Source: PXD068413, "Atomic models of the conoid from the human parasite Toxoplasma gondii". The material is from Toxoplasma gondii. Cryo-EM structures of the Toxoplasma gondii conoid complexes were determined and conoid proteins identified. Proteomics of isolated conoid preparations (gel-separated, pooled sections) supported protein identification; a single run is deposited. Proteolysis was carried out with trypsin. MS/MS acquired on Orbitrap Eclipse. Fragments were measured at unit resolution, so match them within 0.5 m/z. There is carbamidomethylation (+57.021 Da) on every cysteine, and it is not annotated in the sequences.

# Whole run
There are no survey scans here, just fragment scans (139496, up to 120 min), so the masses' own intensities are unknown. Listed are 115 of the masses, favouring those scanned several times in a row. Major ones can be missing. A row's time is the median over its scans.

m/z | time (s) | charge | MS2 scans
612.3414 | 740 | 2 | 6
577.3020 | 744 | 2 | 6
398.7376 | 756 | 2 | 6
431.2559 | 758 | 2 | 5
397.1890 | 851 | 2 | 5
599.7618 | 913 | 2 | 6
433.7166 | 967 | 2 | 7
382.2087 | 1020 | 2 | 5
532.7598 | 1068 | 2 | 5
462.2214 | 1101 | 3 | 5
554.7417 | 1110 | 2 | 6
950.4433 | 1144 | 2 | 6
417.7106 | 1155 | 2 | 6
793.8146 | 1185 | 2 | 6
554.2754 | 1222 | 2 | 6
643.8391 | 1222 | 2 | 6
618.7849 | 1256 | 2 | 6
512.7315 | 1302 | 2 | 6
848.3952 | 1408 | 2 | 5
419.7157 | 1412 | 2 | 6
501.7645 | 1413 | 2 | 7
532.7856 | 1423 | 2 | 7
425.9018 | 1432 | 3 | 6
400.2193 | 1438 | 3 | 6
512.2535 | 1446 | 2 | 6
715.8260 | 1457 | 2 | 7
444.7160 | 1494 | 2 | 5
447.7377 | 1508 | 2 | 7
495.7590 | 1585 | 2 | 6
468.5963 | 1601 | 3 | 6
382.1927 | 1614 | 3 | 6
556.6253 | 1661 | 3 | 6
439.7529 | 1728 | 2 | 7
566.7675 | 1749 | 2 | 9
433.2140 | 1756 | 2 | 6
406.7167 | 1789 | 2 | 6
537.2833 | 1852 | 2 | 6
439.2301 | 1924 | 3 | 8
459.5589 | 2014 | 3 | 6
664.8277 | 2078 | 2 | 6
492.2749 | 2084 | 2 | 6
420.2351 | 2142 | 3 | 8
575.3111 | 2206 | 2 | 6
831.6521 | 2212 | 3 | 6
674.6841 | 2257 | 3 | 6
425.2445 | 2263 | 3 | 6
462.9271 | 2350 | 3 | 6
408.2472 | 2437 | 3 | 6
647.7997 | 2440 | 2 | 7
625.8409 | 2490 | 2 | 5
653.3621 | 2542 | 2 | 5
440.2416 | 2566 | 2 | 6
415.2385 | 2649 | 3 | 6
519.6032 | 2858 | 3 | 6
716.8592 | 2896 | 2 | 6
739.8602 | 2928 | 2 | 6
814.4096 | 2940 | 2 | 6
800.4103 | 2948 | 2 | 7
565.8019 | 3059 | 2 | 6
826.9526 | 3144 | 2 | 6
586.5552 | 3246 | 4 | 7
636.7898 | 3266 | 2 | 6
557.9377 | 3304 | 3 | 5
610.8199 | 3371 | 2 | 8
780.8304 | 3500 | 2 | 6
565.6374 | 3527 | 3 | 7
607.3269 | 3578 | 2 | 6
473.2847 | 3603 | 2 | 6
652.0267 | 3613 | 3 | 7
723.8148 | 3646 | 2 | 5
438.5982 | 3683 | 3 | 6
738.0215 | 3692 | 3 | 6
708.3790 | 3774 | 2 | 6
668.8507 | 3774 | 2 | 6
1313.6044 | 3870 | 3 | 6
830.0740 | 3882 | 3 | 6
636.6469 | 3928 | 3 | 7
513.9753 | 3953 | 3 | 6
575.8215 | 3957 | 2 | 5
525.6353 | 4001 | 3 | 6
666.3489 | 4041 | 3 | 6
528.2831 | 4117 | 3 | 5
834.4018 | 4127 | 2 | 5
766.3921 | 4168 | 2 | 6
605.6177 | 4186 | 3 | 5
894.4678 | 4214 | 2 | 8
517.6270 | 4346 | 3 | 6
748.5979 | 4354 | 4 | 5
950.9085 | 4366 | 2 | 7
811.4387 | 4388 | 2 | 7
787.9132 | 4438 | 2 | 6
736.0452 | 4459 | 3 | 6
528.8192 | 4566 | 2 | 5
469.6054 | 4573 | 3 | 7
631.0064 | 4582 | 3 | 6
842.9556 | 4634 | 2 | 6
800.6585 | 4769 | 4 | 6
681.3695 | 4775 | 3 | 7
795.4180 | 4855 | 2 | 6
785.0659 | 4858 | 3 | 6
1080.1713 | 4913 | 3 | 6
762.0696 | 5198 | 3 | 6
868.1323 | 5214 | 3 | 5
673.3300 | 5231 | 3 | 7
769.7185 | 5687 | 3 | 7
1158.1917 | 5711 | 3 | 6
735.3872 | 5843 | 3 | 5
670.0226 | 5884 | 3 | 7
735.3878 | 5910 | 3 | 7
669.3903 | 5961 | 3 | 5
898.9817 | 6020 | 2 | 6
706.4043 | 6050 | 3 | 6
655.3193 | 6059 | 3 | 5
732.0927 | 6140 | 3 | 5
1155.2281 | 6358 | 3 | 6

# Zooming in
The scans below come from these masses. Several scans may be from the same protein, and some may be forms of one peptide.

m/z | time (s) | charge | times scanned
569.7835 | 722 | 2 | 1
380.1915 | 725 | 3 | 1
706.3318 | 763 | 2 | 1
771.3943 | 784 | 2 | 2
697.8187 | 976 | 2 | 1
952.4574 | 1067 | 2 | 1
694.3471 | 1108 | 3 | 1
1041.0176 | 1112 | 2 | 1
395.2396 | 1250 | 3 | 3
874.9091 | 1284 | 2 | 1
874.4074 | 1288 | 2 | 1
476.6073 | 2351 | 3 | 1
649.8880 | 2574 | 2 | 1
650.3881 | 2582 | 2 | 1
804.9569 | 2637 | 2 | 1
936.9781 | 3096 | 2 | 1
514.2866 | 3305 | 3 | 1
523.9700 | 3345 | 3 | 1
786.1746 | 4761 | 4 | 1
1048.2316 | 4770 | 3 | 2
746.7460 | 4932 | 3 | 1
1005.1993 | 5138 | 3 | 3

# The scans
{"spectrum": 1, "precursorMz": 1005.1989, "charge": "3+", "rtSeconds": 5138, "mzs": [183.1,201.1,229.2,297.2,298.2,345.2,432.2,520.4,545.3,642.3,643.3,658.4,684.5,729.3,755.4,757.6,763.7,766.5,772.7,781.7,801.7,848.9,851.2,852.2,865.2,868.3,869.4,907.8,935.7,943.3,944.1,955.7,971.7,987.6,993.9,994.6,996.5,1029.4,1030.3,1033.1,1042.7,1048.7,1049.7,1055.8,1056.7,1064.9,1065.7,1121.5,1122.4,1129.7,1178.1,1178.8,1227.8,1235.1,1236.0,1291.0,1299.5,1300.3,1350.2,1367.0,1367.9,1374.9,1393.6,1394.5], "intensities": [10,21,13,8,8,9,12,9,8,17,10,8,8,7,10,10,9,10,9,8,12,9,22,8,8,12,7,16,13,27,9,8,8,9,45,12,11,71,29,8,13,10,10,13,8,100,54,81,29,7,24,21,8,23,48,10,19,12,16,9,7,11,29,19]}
Top candidate: EVSTQDLLAATALVARPQVDTSNLSASQK (confident, 99%)
Assignments: 201.1 a2, 229.2 b2, 298.2 b3-H2O, 345.2 y3-NH3, 520.4 y5, 545.3 b5, 642.3 b6-H2O, 729.3 y7-H2O, 755.4 b7-H2O, 801.7 y15^2+, 851.2 y16^2+, 907.8 y17^2+, 935.7 y9, 943.3 y18^2+, 993.9 y19^2+, 1029.4 y20^2+, 1064.9 y21^2+, 1121.5 y22^2+, 1129.7 b11, 1178.1 y23^2+, 1235.1 y24^2+, 1299.5 y25^2+, 1350.2 y26^2+, 1374.9 y13, 1393.6 y27^2+

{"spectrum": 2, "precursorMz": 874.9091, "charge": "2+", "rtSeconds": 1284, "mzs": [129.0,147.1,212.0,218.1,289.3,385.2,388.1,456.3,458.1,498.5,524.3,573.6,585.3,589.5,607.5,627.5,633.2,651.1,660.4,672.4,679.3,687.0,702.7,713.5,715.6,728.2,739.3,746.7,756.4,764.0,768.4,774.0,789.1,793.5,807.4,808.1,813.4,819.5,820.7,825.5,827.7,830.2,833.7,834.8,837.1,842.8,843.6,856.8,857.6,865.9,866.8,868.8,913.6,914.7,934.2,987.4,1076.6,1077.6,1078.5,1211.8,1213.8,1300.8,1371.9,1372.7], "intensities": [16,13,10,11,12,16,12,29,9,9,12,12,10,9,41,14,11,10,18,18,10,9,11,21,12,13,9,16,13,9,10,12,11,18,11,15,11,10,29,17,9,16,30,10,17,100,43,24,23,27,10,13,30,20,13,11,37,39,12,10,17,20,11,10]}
Top candidate: ATGM[+15.9949]ASHYAEQEAPLR selected as M+1 (confident, 99%)
Assignments: 385.2 y3, 456.3 y4, 585.3 y5, 607.5 y10^2+, 651.1 y11^2+, 672.4 b7, 713.5 y6, 825.5 y7-NH3, 842.8 y7, 913.6 y8, 914.7 y8 isotope, 1076.6 y9, 1213.8 y10, 1300.8 y11, 1371.9 y12, 1372.7 y12 isotope

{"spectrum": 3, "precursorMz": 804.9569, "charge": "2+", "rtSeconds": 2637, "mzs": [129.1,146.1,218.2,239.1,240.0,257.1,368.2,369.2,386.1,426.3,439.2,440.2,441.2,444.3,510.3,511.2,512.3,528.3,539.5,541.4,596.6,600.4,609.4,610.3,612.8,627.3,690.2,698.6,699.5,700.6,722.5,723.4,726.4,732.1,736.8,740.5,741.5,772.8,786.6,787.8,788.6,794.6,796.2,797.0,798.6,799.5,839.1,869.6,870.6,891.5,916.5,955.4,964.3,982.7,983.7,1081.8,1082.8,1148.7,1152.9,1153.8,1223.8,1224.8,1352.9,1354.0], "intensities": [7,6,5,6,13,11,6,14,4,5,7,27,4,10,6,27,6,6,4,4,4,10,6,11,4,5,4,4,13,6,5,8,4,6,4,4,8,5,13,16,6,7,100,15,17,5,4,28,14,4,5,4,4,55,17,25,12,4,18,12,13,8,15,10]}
Top candidate: QQEAAVLAVVRPEAK (confident, 99%)
Assignments: 129.1 y1-H2O, 218.2 y2, 239.1 b2-H2O, 240.0 b2-NH3, 257.1 b2, 368.2 b3-H2O, 369.2 b3-NH3, 386.1 b3, 439.2 b4-H2O, 440.2 b4-NH3, 441.2 b4-NH3 isotope, 444.3 y4, 510.3 b5-H2O, 511.2 b5-NH3, 512.3 b5-NH3 isotope, 528.3 b5, 541.4 y10^2+, 600.4 y5, 609.4 b6-H2O, 610.3 b6-NH3, 627.3 b6, 699.5 y6, 700.6 y6 isotope, 722.5 b7-H2O, 723.4 b7-NH3, 740.5 b7, 794.6 b8-NH3, 796.2 parent-H2O^2+, 798.6 y7, 799.5 y7 isotope, 869.6 y8, 870.6 y8 isotope, 982.7 y9, 983.7 y9 isotope, 1081.8 y10, 1082.8 y10 isotope, 1148.7 b11-NH3, 1152.9 y11, 1153.8 y11 isotope, 1223.8 y12, 1224.8 y12 isotope, 1352.9 y13, 1354.0 y13 isotope

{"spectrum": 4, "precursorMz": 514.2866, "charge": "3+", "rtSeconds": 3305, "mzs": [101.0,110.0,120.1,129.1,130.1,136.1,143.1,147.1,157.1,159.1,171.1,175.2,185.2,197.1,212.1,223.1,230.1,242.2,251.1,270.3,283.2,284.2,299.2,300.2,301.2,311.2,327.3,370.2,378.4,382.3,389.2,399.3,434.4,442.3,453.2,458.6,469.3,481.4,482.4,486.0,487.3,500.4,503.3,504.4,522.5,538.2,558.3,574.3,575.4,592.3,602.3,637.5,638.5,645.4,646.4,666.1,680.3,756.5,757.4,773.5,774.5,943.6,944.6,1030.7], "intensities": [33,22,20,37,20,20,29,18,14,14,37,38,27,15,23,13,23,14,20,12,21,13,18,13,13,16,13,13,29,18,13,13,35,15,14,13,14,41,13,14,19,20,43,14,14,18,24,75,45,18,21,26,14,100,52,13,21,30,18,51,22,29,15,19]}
Top candidate: AGTVAVVGLQAANVDR (confident, 99%)
Assignments: 101.0 a2, 129.1 b2, 175.2 y1, 230.1 b3, 311.2 b4-H2O, 382.3 b5-H2O, 389.2 y3, 481.4 b6-H2O, 482.4 b6-H2O isotope, 503.3 y4, 504.4 y4 isotope, 574.3 y5, 637.5 b8-H2O, 638.5 b8-H2O isotope, 645.4 y6, 646.4 y6 isotope, 756.5 y7-NH3, 757.4 y7-NH3 isotope, 773.5 y7, 774.5 y7 isotope, 943.6 y9, 944.6 y9 isotope

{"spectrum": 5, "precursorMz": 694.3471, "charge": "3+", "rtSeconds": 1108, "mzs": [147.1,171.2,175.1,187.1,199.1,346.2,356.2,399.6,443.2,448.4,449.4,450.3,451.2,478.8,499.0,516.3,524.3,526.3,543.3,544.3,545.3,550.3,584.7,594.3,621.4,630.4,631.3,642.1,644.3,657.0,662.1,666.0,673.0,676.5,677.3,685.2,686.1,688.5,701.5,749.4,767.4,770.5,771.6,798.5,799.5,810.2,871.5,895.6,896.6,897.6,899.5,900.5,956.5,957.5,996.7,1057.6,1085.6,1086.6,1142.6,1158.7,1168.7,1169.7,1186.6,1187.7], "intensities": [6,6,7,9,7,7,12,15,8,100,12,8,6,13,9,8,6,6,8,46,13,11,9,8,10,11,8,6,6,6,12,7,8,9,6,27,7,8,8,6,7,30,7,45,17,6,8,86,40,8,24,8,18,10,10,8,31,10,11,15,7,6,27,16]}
Top candidate: RGSAATPEEGETPPAGQVAQK (confident, 99%)
Assignments: 147.1 y1, 346.2 y3, 443.2 b5, 448.4 y9^2+, 478.8 b10^2+, 499.0 y10^2+, 526.3 b6-H2O, 543.3 b11^2+, 544.3 b6, 545.3 b6 isotope, 630.4 y6, 688.5 parent-H2O^3+, 701.5 y7, 770.5 b8, 771.6 b8 isotope, 798.5 y8, 799.5 y8 isotope, 871.5 a9, 895.6 y9, 896.6 y9 isotope, 899.5 b9, 900.5 b9 isotope, 956.5 b10, 957.5 b10 isotope, 996.7 y10, 1085.6 b11, 1086.6 b11 isotope, 1186.6 b12, 1187.7 b12 isotope

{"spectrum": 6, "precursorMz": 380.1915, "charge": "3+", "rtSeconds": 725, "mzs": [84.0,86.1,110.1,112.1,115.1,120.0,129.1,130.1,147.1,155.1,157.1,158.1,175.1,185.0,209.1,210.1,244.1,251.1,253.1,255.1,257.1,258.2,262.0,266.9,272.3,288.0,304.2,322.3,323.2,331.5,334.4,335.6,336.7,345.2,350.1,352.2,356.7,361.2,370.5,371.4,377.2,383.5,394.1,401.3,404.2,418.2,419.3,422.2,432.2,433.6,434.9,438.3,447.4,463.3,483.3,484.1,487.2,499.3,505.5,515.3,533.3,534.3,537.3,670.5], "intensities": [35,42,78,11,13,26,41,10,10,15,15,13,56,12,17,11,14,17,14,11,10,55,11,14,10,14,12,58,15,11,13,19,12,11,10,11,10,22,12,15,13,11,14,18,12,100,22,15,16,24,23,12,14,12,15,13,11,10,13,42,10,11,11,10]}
Top candidate: ALHASGSPGGER (confident, 99%)
Assignments: 86.1 imm(L/I), 110.1 imm(H), 157.1 a2 or y1-H2O, 175.1 y1, 185.0 b2, 258.2 y5^2+, 304.2 y2 or b3-H2O, 322.3 b3, 361.2 y3, 418.2 y4, 419.3 y4 isotope, 515.3 y5, 534.3 y11^2+, 537.3 b6

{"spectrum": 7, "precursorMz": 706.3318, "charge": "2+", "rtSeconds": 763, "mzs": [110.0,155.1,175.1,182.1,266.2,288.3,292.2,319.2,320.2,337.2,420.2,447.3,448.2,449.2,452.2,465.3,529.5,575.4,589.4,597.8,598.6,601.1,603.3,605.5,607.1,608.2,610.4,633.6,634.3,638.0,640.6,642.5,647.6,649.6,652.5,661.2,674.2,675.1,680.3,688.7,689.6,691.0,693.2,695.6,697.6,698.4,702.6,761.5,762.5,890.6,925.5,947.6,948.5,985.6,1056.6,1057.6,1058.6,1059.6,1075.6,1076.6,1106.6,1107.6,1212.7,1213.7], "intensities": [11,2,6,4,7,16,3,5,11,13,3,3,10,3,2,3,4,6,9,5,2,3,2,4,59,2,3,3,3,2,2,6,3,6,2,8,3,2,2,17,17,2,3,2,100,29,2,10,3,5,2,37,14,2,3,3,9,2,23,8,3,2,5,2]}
Top candidate: QAHQGEGESAEIR (confident, 99%)
Assignments: 110.0 imm(H), 175.1 y1, 182.1 b2-H2O, 288.3 y2, 319.2 b3-H2O, 320.2 b3-NH3, 337.2 b3, 447.3 b4-H2O, 448.2 b4-NH3, 449.2 b4-NH3 isotope, 465.3 b4, 575.4 y5, 607.1 y11^2+, 634.3 b6-NH3, 642.5 y12^2+, 697.6 parent-H2O^2+, 761.5 y7, 762.5 y7 isotope, 890.6 y8, 947.6 y9, 948.5 y9 isotope, 1057.6 y10-H2O, 1058.6 y10-NH3, 1059.6 y10-NH3 isotope, 1075.6 y10, 1076.6 y10 isotope, 1106.6 b11-H2O, 1212.7 y11, 1213.7 y11 isotope

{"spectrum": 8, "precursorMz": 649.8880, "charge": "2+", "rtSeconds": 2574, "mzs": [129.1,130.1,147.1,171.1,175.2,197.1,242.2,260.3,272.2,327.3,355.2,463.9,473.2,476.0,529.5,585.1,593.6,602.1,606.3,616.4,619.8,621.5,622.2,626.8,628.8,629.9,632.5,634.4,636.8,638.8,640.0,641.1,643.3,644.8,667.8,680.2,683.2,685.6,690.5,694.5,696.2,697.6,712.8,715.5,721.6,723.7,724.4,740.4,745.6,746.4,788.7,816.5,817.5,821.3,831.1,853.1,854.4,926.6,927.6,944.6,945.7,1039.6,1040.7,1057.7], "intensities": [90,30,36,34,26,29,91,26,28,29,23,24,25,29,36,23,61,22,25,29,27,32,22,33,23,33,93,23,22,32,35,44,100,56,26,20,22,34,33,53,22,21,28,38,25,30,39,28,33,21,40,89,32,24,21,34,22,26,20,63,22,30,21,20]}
Top candidate: LGALKAEGEGLLK (confident, 99%)
Assignments: 129.1 y1-H2O, 147.1 y1, 171.1 b2, 242.2 b3, 260.3 y2, 327.3 a4, 355.2 b4, 463.9 b10^2+ or y9-H2O^2+, 529.5 y10^2+, 593.6 y12^2+, 616.4 y6, 641.1 parent-H2O^2+, 740.4 b8, 745.6 y7, 746.4 y7 isotope, 816.5 y8, 817.5 y8 isotope, 926.6 b10 or y9-H2O, 944.6 y9, 945.7 y9 isotope, 1039.6 b11, 1040.7 b11 isotope, 1057.7 y10

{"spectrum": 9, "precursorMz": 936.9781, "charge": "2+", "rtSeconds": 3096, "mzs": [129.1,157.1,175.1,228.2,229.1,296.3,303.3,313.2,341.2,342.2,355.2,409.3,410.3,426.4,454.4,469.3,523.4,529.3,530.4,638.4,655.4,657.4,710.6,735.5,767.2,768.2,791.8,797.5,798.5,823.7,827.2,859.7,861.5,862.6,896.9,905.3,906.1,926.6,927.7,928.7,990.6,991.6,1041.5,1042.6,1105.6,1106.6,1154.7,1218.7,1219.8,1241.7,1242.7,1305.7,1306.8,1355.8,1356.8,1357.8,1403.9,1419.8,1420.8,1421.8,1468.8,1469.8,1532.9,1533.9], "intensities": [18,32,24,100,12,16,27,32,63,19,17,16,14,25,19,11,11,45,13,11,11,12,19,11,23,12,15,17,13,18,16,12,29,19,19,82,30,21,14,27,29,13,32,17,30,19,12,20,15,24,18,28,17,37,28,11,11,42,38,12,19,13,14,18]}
Top candidate: GVALLNSLDEGM[+15.9949]QPEKR (confident, 99%)
Assignments: 129.1 a2, 157.1 b2, 175.1 y1, 228.2 b3, 303.3 y2, 313.2 a4, 341.2 b4, 426.4 a5, 454.4 b5, 529.3 y4, 530.4 y4 isotope, 638.4 b7-NH3, 655.4 b7, 657.4 y5, 710.6 y12^2+, 767.2 y13^2+, 823.7 y14^2+, 861.5 y7, 862.6 y7 isotope, 990.6 y8, 991.6 y8 isotope, 1105.6 y9, 1106.6 y9 isotope, 1218.7 y10, 1219.8 y10 isotope, 1305.7 y11, 1306.8 y11 isotope, 1419.8 y12, 1420.8 y12 isotope, 1532.9 y13

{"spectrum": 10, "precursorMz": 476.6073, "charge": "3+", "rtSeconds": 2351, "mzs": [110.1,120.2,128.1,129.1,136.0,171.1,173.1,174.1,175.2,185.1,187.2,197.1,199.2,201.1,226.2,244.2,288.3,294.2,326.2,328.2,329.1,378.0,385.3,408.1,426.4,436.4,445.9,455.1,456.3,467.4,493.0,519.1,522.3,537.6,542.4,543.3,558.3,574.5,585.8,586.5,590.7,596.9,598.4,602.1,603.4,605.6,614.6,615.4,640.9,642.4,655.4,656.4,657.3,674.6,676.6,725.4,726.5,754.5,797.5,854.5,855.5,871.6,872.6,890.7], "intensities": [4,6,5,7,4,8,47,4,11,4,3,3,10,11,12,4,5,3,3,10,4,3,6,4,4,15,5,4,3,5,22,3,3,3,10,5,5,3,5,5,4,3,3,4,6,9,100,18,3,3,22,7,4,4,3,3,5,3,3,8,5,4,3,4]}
Top candidate: SIGSVIGAGGANLRR (confident, 98%)
Assignments: 173.1 a2, 175.2 y1, 201.1 b2, 436.4 y9^2+, 493.0 y10^2+ or b12^2+, 542.4 y11^2+, 558.3 y4, 605.6 y13-H2O^2+, 614.6 y13^2+, 871.6 y9

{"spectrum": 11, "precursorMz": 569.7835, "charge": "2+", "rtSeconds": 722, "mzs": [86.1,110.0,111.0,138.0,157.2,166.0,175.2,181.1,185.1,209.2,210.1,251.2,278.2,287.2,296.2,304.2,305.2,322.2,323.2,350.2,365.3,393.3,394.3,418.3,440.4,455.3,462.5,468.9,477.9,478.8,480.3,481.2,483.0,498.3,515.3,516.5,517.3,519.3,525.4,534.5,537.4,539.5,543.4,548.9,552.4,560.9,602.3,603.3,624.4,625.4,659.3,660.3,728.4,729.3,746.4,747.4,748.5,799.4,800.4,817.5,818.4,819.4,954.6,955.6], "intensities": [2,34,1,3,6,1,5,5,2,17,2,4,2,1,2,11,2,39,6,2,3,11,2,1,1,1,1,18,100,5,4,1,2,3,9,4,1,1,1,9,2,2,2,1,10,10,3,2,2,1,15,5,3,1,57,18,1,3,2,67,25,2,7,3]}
Same neutral mass as scan 6, at another charge and at about the same time. The peaks in common include scan 6's b3, y1, y4, y5 and y11^2+.
Top candidate: ALHASGSPGGER (confident, 99%)
Assignments: 110.0 imm(H), 175.2 y1, 304.2 y2 or b3-H2O, 322.2 b3, 365.3 a4, 393.3 b4, 394.3 b4 isotope, 418.3 y4, 468.9 y10-H2O^2+, 477.9 y10^2+, 480.3 b5, 481.2 b5 isotope, 498.3 y5-NH3, 515.3 y5, 534.5 y11^2+, 560.9 parent-H2O^2+, 602.3 y6, 603.3 y6 isotope, 624.4 b7, 659.3 y7, 660.3 y7 isotope, 728.4 y8-H2O, 746.4 y8, 747.4 y8 isotope, 799.4 y9-H2O, 817.5 y9, 818.4 y9 isotope, 954.6 y10, 955.6 y10 isotope

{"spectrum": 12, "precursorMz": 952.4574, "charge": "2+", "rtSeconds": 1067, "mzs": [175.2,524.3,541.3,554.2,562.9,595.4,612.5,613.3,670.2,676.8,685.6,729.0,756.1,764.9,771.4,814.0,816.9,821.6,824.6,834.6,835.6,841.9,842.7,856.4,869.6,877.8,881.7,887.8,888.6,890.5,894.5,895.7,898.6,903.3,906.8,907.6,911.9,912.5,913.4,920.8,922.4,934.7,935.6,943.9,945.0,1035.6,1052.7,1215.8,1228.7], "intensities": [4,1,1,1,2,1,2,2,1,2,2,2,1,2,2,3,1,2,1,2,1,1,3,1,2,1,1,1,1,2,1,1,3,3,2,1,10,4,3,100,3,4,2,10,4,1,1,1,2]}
Top candidate: ATGM[+15.9949]ASHYAEQEAPLRR (fairly confident, 90%)
Assignments: 175.2 y1, 612.5 y5, 685.6 y11^2+, 943.9 parent-H2O^2+

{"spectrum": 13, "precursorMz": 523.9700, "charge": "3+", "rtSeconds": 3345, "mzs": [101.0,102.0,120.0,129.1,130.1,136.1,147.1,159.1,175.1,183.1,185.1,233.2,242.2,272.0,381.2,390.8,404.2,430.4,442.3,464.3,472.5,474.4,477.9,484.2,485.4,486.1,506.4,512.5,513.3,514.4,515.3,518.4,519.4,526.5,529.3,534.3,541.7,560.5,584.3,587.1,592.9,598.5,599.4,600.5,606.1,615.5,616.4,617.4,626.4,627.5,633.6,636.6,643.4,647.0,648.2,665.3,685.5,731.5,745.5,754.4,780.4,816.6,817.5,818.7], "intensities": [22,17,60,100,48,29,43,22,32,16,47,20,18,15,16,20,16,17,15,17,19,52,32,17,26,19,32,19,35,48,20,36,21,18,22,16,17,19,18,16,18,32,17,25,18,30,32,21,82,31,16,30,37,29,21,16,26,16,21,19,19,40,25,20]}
Relative to scan 8, this peptide measures about 271.13 Da heavier. The peaks in common include scan 8's y1, y6, y7, y8 and y10^2+. Moved by the same mass: scan 8's b2 to 442.3 (b4 here), b3 to 513.3 (b5 here), b4 to 626.4 (b6 here).
Top candidate: DRLGALKAEGEGLLK (confident, 99%)
Assignments: 129.1 y1-H2O, 147.1 y1, 242.2 y2-H2O, 430.4 y4, 442.3 b4, 477.9 b9^2+, 506.4 b10^2+, 513.3 b5, 529.3 y10^2+, 616.4 y6, 626.4 b6, 627.5 b6 isotope, 647.0 b13-H2O^2+, 745.5 y7, 754.4 b7, 816.6 y8, 817.5 y8 isotope

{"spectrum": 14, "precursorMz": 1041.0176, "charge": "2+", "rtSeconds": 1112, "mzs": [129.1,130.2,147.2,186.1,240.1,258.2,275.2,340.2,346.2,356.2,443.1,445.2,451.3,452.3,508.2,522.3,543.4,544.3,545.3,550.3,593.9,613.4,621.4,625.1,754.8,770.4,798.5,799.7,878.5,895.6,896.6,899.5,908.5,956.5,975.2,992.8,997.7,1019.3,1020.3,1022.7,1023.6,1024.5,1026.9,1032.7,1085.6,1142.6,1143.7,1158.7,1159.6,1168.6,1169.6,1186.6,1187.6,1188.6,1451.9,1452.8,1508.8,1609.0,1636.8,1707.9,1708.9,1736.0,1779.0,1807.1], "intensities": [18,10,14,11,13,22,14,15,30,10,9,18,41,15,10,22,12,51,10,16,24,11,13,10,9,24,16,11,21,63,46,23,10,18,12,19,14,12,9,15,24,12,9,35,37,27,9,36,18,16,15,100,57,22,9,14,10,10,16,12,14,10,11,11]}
Same neutral mass as scan 5, at another charge and at about the same time. Shared peaks include that scan's b10, b11, b11^2+, b12, y1, y3, y8 and y9.
Top candidate: RGSAATPEEGETPPAGQVAQK (confident, 99%)
Assignments: 129.1 a1 or y1-H2O, 147.2 y1, 186.1 a2, 258.2 y2-NH3, 275.2 y2, 346.2 y3, 443.1 b5, 445.2 y4, 543.4 b11^2+, 544.3 b6, 545.3 b6 isotope, 593.9 b12^2+, 613.4 a7 or y6-NH3, 770.4 b8, 798.5 y8, 878.5 y9-NH3, 895.6 y9, 896.6 y9 isotope, 899.5 b9, 956.5 b10, 1085.6 b11, 1168.6 b12-H2O, 1169.6 b12-H2O isotope, 1186.6 b12, 1187.6 b12 isotope, 1451.9 b15, 1508.8 b16, 1636.8 b17, 1707.9 a18, 1736.0 b18, 1807.1 b19

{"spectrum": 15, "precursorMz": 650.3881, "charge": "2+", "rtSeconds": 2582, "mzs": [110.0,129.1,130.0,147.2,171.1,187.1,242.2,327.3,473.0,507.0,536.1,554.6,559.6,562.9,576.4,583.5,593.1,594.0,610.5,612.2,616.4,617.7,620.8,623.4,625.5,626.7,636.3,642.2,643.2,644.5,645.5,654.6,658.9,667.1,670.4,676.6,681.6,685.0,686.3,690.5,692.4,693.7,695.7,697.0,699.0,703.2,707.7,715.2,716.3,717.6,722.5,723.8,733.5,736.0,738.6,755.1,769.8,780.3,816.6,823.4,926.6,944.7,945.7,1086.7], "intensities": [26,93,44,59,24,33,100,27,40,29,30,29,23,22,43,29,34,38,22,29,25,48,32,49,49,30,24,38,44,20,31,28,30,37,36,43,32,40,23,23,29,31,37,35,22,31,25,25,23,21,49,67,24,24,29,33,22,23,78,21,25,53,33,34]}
Top candidate: LGALKAEGEGLLK selected as M+1 (confident, 99%)
Assignments: 129.1 y1-H2O, 147.2 y1, 171.1 b2, 242.2 b3, 327.3 a4, 473.0 y9^2+, 554.6 b6, 559.6 y5, 616.4 y6, 816.6 y8, 926.6 b10, 944.7 y9, 945.7 y9 isotope

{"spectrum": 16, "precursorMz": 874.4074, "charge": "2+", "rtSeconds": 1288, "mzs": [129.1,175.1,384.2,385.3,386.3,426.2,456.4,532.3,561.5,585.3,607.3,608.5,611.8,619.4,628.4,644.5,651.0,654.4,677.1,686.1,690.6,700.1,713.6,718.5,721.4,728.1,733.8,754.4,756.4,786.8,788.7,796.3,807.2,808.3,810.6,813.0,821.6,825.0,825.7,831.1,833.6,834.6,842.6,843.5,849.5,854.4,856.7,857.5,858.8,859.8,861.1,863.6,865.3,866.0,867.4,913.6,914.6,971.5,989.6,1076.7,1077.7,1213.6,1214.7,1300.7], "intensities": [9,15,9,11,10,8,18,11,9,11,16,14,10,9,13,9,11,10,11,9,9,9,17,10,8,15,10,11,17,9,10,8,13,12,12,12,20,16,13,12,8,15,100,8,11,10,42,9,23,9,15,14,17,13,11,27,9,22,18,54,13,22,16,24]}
Top candidate: ATGM[+15.9949]ASHYAEQEAPLR (confident, 99%)
Assignments: 175.1 y1, 385.3 y3, 456.4 y4, 585.3 y5, 651.0 y11^2+, 654.4 b7-H2O, 713.6 y6, 788.7 y14^2+, 842.6 y7, 843.5 y7 isotope, 913.6 y8, 914.6 y8 isotope, 1076.7 y9, 1077.7 y9 isotope, 1213.6 y10, 1214.7 y10 isotope, 1300.7 y11

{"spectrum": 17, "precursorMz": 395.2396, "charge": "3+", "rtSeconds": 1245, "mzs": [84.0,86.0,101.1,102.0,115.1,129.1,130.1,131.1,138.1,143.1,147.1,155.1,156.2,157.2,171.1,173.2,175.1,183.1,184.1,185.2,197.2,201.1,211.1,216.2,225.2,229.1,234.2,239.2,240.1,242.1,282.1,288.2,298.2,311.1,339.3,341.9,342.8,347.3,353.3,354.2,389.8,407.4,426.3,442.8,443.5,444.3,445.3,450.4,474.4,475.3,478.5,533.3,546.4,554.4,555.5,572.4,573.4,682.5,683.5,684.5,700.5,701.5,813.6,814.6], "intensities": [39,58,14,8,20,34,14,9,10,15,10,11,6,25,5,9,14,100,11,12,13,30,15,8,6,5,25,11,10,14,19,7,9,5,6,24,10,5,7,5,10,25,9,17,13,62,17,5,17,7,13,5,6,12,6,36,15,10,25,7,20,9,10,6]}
Top candidate: EVAALQKPLSK (confident, 99%)
Assignments: 86.0 imm(L/I), 129.1 y1-H2O, 147.1 y1, 201.1 a2, 211.1 b2-H2O, 216.2 y2-H2O, 229.1 b2, 234.2 y2, 282.1 b3-H2O, 347.3 y3, 353.3 b4-H2O, 407.4 y7^2+, 426.3 y4-H2O, 442.8 y8^2+, 444.3 y4, 445.3 y4 isotope, 478.5 y9^2+, 572.4 y5, 573.4 y5 isotope, 700.5 y6, 701.5 y6 isotope, 813.6 y7, 814.6 y7 isotope

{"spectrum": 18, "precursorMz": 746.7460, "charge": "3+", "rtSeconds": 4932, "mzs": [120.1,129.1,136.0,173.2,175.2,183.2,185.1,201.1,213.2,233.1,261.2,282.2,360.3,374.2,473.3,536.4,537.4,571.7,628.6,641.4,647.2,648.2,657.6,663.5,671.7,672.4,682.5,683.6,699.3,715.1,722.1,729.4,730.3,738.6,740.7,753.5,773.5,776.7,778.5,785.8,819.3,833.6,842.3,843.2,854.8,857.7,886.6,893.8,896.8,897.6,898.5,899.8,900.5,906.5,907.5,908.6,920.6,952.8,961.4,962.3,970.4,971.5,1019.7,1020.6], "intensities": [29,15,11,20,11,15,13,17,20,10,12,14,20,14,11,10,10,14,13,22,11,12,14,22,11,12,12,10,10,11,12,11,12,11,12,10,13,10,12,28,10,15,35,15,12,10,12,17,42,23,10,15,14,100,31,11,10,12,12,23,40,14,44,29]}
Top candidate: VTVQQLQQQIRDVEAQVQK (confident, 99%)
Assignments: 173.2 a2, 183.2 b2-H2O, 201.1 b2, 282.2 b3-H2O, 374.2 y3, 657.6 y11^2+, 785.8 y13^2+, 842.3 y14^2+, 906.5 y15^2+, 970.4 y16^2+, 1019.7 y17^2+

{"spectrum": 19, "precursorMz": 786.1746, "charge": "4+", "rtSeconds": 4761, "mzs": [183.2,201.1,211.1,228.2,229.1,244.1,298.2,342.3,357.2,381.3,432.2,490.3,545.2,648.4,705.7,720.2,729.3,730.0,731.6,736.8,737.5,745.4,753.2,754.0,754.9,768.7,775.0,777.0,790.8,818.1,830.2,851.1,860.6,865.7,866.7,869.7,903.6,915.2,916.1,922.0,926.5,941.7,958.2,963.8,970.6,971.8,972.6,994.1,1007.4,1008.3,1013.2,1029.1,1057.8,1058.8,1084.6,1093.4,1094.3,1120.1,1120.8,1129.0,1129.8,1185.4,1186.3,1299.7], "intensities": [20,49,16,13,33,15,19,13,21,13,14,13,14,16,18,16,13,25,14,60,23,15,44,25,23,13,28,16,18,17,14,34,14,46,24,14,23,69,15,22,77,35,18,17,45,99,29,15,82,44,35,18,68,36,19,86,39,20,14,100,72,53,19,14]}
Relative to scan 1, the neutral mass is about 128.09 Da heavier. Shared peaks include that scan's b2 and b5. Shifted by that mass, divided by the ion's charge: that scan's y5 to 648.4 (y6 here), y15^2+ to 865.7 (y16^2+ here), y16^2+ to 915.2 (y17^2+ here), y17^2+ to 971.8 (y18^2+ here), y18^2+ to 1007.4 (y19^2+ here).
Top candidate: EVSTQDLLAATALVARPQVDTSNLSASQKK (fairly confident, 90%)
Assignments: 201.1 a2, 211.1 b2-H2O, 229.1 b2, 298.2 b3-H2O, 381.3 y7^2+, 490.3 y4, 545.2 b5, 648.4 y6, 705.7 y20^3+, 729.3 y21^3+, 753.2 y22^3+, 790.8 y23^3+, 830.2 y15^2+, 865.7 y16^2+, 915.2 y17^2+, 971.8 y18^2+, 1007.4 y19^2+, 1057.8 y20^2+, 1093.4 y21^2+, 1129.0 y22^2+, 1185.4 y23^2+, 1299.7 y25^2+

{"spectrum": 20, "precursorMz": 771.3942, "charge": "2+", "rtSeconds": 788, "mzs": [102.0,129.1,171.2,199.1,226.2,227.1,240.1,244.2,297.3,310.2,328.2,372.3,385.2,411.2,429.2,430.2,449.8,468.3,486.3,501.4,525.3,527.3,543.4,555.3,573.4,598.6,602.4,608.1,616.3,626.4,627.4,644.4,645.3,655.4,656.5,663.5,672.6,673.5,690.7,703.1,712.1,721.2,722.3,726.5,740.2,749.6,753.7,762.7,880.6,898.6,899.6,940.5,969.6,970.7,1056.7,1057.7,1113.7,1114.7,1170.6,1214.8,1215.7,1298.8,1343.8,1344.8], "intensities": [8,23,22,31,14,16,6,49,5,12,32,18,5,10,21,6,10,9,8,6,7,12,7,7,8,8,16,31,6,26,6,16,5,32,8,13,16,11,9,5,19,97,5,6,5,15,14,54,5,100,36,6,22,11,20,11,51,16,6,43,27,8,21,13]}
Top candidate: TPETGSAPQATEKPK (confident, 99%)
Assignments: 129.1 y1-H2O, 171.2 a2, 199.1 b2, 226.2 y2-H2O, 227.1 y2-NH3, 244.2 y2, 310.2 b3-H2O, 328.2 b3, 372.3 y3, 411.2 b4-H2O, 429.2 b4, 430.2 b4 isotope, 449.8 y8^2+, 468.3 b5-H2O, 486.3 b5, 501.4 y4, 555.3 b6-H2O, 573.4 b6, 602.4 y5, 608.1 y12^2+, 616.3 a7, 626.4 b7-H2O, 627.4 b7-H2O isotope, 644.4 b7, 645.3 b7 isotope, 655.4 y6-H2O, 656.5 y6-H2O isotope, 663.5 y13-H2O^2+, 672.6 y13^2+, 673.5 y6, 712.1 y14-H2O^2+, 721.2 y14^2+, 762.7 parent-H2O^2+, 880.6 y8-H2O, 898.6 y8, 899.6 y8 isotope, 940.5 b10, 969.6 y9, 970.7 y9 isotope, 1056.7 y10, 1057.7 y10 isotope, 1113.7 y11, 1114.7 y11 isotope, 1170.6 b12, 1214.8 y12, 1215.7 y12 isotope, 1298.8 b13, 1343.8 y13, 1344.8 y13 isotope

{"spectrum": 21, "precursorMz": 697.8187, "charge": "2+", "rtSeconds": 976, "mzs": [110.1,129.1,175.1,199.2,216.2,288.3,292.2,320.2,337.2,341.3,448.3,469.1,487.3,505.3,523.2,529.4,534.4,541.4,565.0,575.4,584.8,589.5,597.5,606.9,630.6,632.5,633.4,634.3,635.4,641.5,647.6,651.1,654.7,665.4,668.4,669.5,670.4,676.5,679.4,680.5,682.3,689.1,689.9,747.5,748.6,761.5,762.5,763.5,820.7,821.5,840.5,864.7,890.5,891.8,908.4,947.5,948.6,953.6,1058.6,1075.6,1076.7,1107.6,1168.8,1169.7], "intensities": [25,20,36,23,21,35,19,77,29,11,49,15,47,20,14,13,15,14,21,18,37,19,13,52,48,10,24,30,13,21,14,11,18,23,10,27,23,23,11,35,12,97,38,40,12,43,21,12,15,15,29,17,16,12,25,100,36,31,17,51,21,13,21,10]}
Compared with scan 7, the neutral mass is about 17.03 Da lighter. Recurring here: that scan's y1, y2, y5, y7, y8, y9, y10 and y11^2+. Moved by the same mass: scan 7's b3 to 320.2, b4 to 448.3.
Top candidate: [-17.0265]-QAHQGEGESAEIR (confident, 99%)
Assignments: 110.1 imm(H), 175.1 y1, 288.3 y2, 292.2 a3, 320.2 b3, 448.3 b4, 487.3 b5-H2O, 505.3 b5, 575.4 y5, 606.9 y11^2+, 634.3 b6, 635.4 b6 isotope, 689.1 parent-H2O^2+, 761.5 y7, 762.5 y7 isotope, 890.5 y8, 947.5 y9, 948.6 y9 isotope, 1058.6 y10-NH3, 1075.6 y10, 1076.7 y10 isotope, 1107.6 b11

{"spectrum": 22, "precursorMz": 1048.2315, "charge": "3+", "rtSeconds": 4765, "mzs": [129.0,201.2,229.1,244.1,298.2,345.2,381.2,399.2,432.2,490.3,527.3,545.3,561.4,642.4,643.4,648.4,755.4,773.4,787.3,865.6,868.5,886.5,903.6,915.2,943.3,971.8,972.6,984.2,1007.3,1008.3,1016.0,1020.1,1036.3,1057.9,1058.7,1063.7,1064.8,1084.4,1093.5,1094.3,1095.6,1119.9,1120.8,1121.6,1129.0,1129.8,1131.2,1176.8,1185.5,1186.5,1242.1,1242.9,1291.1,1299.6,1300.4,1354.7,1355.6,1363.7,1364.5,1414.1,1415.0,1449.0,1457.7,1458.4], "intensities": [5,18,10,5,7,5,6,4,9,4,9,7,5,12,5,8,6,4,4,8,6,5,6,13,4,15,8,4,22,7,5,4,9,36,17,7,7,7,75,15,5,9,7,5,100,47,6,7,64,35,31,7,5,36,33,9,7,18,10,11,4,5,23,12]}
Top candidate: EVSTQDLLAATALVARPQVDTSNLSASQKK selected as M+1 (tentative, 55%) / EVSTQDLLAATALVARPQVDTSN[+0.9840]LSASQKK (doubtful, 30%) / EVSTQDLLAATALVARPQ[+0.9840]VDTSNLSASQKK (doubtful, 10%)
Deamidation and a 13C precursor both add about 1 Da.
Assignments (first sequence): 201.2 a2, 229.1 b2, 298.2 b3-H2O, 381.2 y7^2+, 399.2 b4-H2O, 490.3 y4, 527.3 b5-H2O, 545.3 b5, 561.4 y5, 642.4 b6-H2O or y18-H2O^3+, 648.4 y6, 755.4 b7-H2O, 773.4 b7, 865.6 y16^2+, 868.5 b8-H2O, 886.5 b8, 915.2 y17^2+, 971.8 y18^2+, 1007.3 y19^2+, 1057.9 y20^2+, 1063.7 y10, 1093.5 y21^2+, 1119.9 y22-H2O^2+ or y22-NH3^2+, 1129.0 y22^2+, 1185.5 y23^2+, 1242.1 y24^2+, 1299.6 y25^2+, 1354.7 y26-H2O^2+ or y26-NH3^2+, 1363.7 y26^2+, 1414.1 y27^2+, 1457.7 y28^2+

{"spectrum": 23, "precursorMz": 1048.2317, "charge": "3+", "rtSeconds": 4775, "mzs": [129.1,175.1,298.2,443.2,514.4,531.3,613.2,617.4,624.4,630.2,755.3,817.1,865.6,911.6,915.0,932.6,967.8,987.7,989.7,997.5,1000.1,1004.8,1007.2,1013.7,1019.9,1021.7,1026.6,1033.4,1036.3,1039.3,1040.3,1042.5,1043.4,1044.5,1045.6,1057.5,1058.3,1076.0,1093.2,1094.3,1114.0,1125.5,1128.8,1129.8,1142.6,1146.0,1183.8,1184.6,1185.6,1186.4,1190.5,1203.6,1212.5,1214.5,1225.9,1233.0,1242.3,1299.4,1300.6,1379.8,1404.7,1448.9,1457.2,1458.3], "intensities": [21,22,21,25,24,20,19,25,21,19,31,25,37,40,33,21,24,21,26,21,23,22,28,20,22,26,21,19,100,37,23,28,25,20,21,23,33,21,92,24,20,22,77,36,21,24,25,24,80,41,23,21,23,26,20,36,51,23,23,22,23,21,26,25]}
Top candidate: EVSTQDLLAATALVARPQVDTSNLSASQKK selected as M+1 (fairly confident, 90%)
Assignments: 129.1 y1-H2O, 298.2 b3-H2O, 755.3 b7-H2O, 865.6 y16^2+, 915.0 y17^2+, 1007.2 y19^2+, 1045.6 y10-H2O, 1057.5 y20^2+, 1093.2 y21^2+, 1128.8 y22^2+, 1185.6 y23^2+, 1299.4 y25^2+, 1457.2 y28^2+

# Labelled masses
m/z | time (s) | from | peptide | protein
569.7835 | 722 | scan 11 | ALHASGSPGGER | FUSE-binding protein 2 / KH-type splicing regulatory protein (A0A7J6JZ78)
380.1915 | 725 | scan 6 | ALHASGSPGGER | FUSE-binding protein 2 / KH-type splicing regulatory protein (A0A7J6JZ78)
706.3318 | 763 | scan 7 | QAHQGEGESAEIR | FUSE-binding protein 2 / KH-type splicing regulatory protein (A0A7J6JZ78)
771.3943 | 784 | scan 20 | TPETGSAPQATEKPK | FUSE-binding protein 2 / KH-type splicing regulatory protein (A0A7J6JZ78)
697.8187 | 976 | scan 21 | [-17.0265]-QAHQGEGESAEIR | FUSE-binding protein 2 / KH-type splicing regulatory protein (A0A7J6JZ78)
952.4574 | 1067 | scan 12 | ATGM[+15.9949]ASHYAEQEAPLRR | FUSE-binding protein 2 / KH-type splicing regulatory protein (A0A7J6JZ78)
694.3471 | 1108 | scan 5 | RGSAATPEEGETPPAGQVAQK | FUSE-binding protein 2 / KH-type splicing regulatory protein (A0A7J6JZ78)
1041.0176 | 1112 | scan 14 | RGSAATPEEGETPPAGQVAQK | FUSE-binding protein 2 / KH-type splicing regulatory protein (A0A7J6JZ78)
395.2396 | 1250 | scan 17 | EVAALQKPLSK | FUSE-binding protein 2 / KH-type splicing regulatory protein (A0A7J6JZ78)
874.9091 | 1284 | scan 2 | ATGM[+15.9949]ASHYAEQEAPLR selected as M+1 | FUSE-binding protein 2 / KH-type splicing regulatory protein (A0A7J6JZ78)
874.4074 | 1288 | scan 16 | ATGM[+15.9949]ASHYAEQEAPLR | FUSE-binding protein 2 / KH-type splicing regulatory protein (A0A7J6JZ78)
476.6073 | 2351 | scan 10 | SIGSVIGAGGANLRR | FUSE-binding protein 2 / KH-type splicing regulatory protein (A0A7J6JZ78)
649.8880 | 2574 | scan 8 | LGALKAEGEGLLK | FUSE-binding protein 2 / KH-type splicing regulatory protein (A0A7J6JZ78)
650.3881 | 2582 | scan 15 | LGALKAEGEGLLK selected as M+1 | FUSE-binding protein 2 / KH-type splicing regulatory protein (A0A7J6JZ78)
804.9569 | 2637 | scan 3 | QQEAAVLAVVRPEAK | FUSE-binding protein 2 / KH-type splicing regulatory protein (A0A7J6JZ78)
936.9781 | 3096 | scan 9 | GVALLNSLDEGM[+15.9949]QPEKR | FUSE-binding protein 2 / KH-type splicing regulatory protein (A0A7J6JZ78)
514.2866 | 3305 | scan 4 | AGTVAVVGLQAANVDR | FUSE-binding protein 2 / KH-type splicing regulatory protein (A0A7J6JZ78)
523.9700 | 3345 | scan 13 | DRLGALKAEGEGLLK | FUSE-binding protein 2 / KH-type splicing regulatory protein (A0A7J6JZ78)
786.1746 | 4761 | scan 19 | EVSTQDLLAATALVARPQVDTSNLSASQKK | FUSE-binding protein 2 / KH-type splicing regulatory protein (A0A7J6JZ78)
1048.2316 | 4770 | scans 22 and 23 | EVSTQDLLAATALVARPQVDTSNLSASQKK selected as M+1 | FUSE-binding protein 2 / KH-type splicing regulatory protein (A0A7J6JZ78)
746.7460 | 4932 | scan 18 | VTVQQLQQQIRDVEAQVQK | FUSE-binding protein 2 / KH-type splicing regulatory protein (A0A7J6JZ78)
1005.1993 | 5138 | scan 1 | EVSTQDLLAATALVARPQVDTSNLSASQK | FUSE-binding protein 2 / KH-type splicing regulatory protein (A0A7J6JZ78)

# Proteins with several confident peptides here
- Scans 1, 2, 3, 4, 5, 6, 7, 8, 9, 10, 11, 12, 13, 14, 15, 16, 17, 18, 19, 20, 21, 22 and 23: 16 peptides of FUSE-binding protein 2 / KH-type splicing regulatory protein (TGRH88_055920, A0A7J6JZ78). These scans cover residues 6-71, 84-115, 157-167, 169-187, 195-207, 238-264, 363-395 and 406-420 of its 941 residues.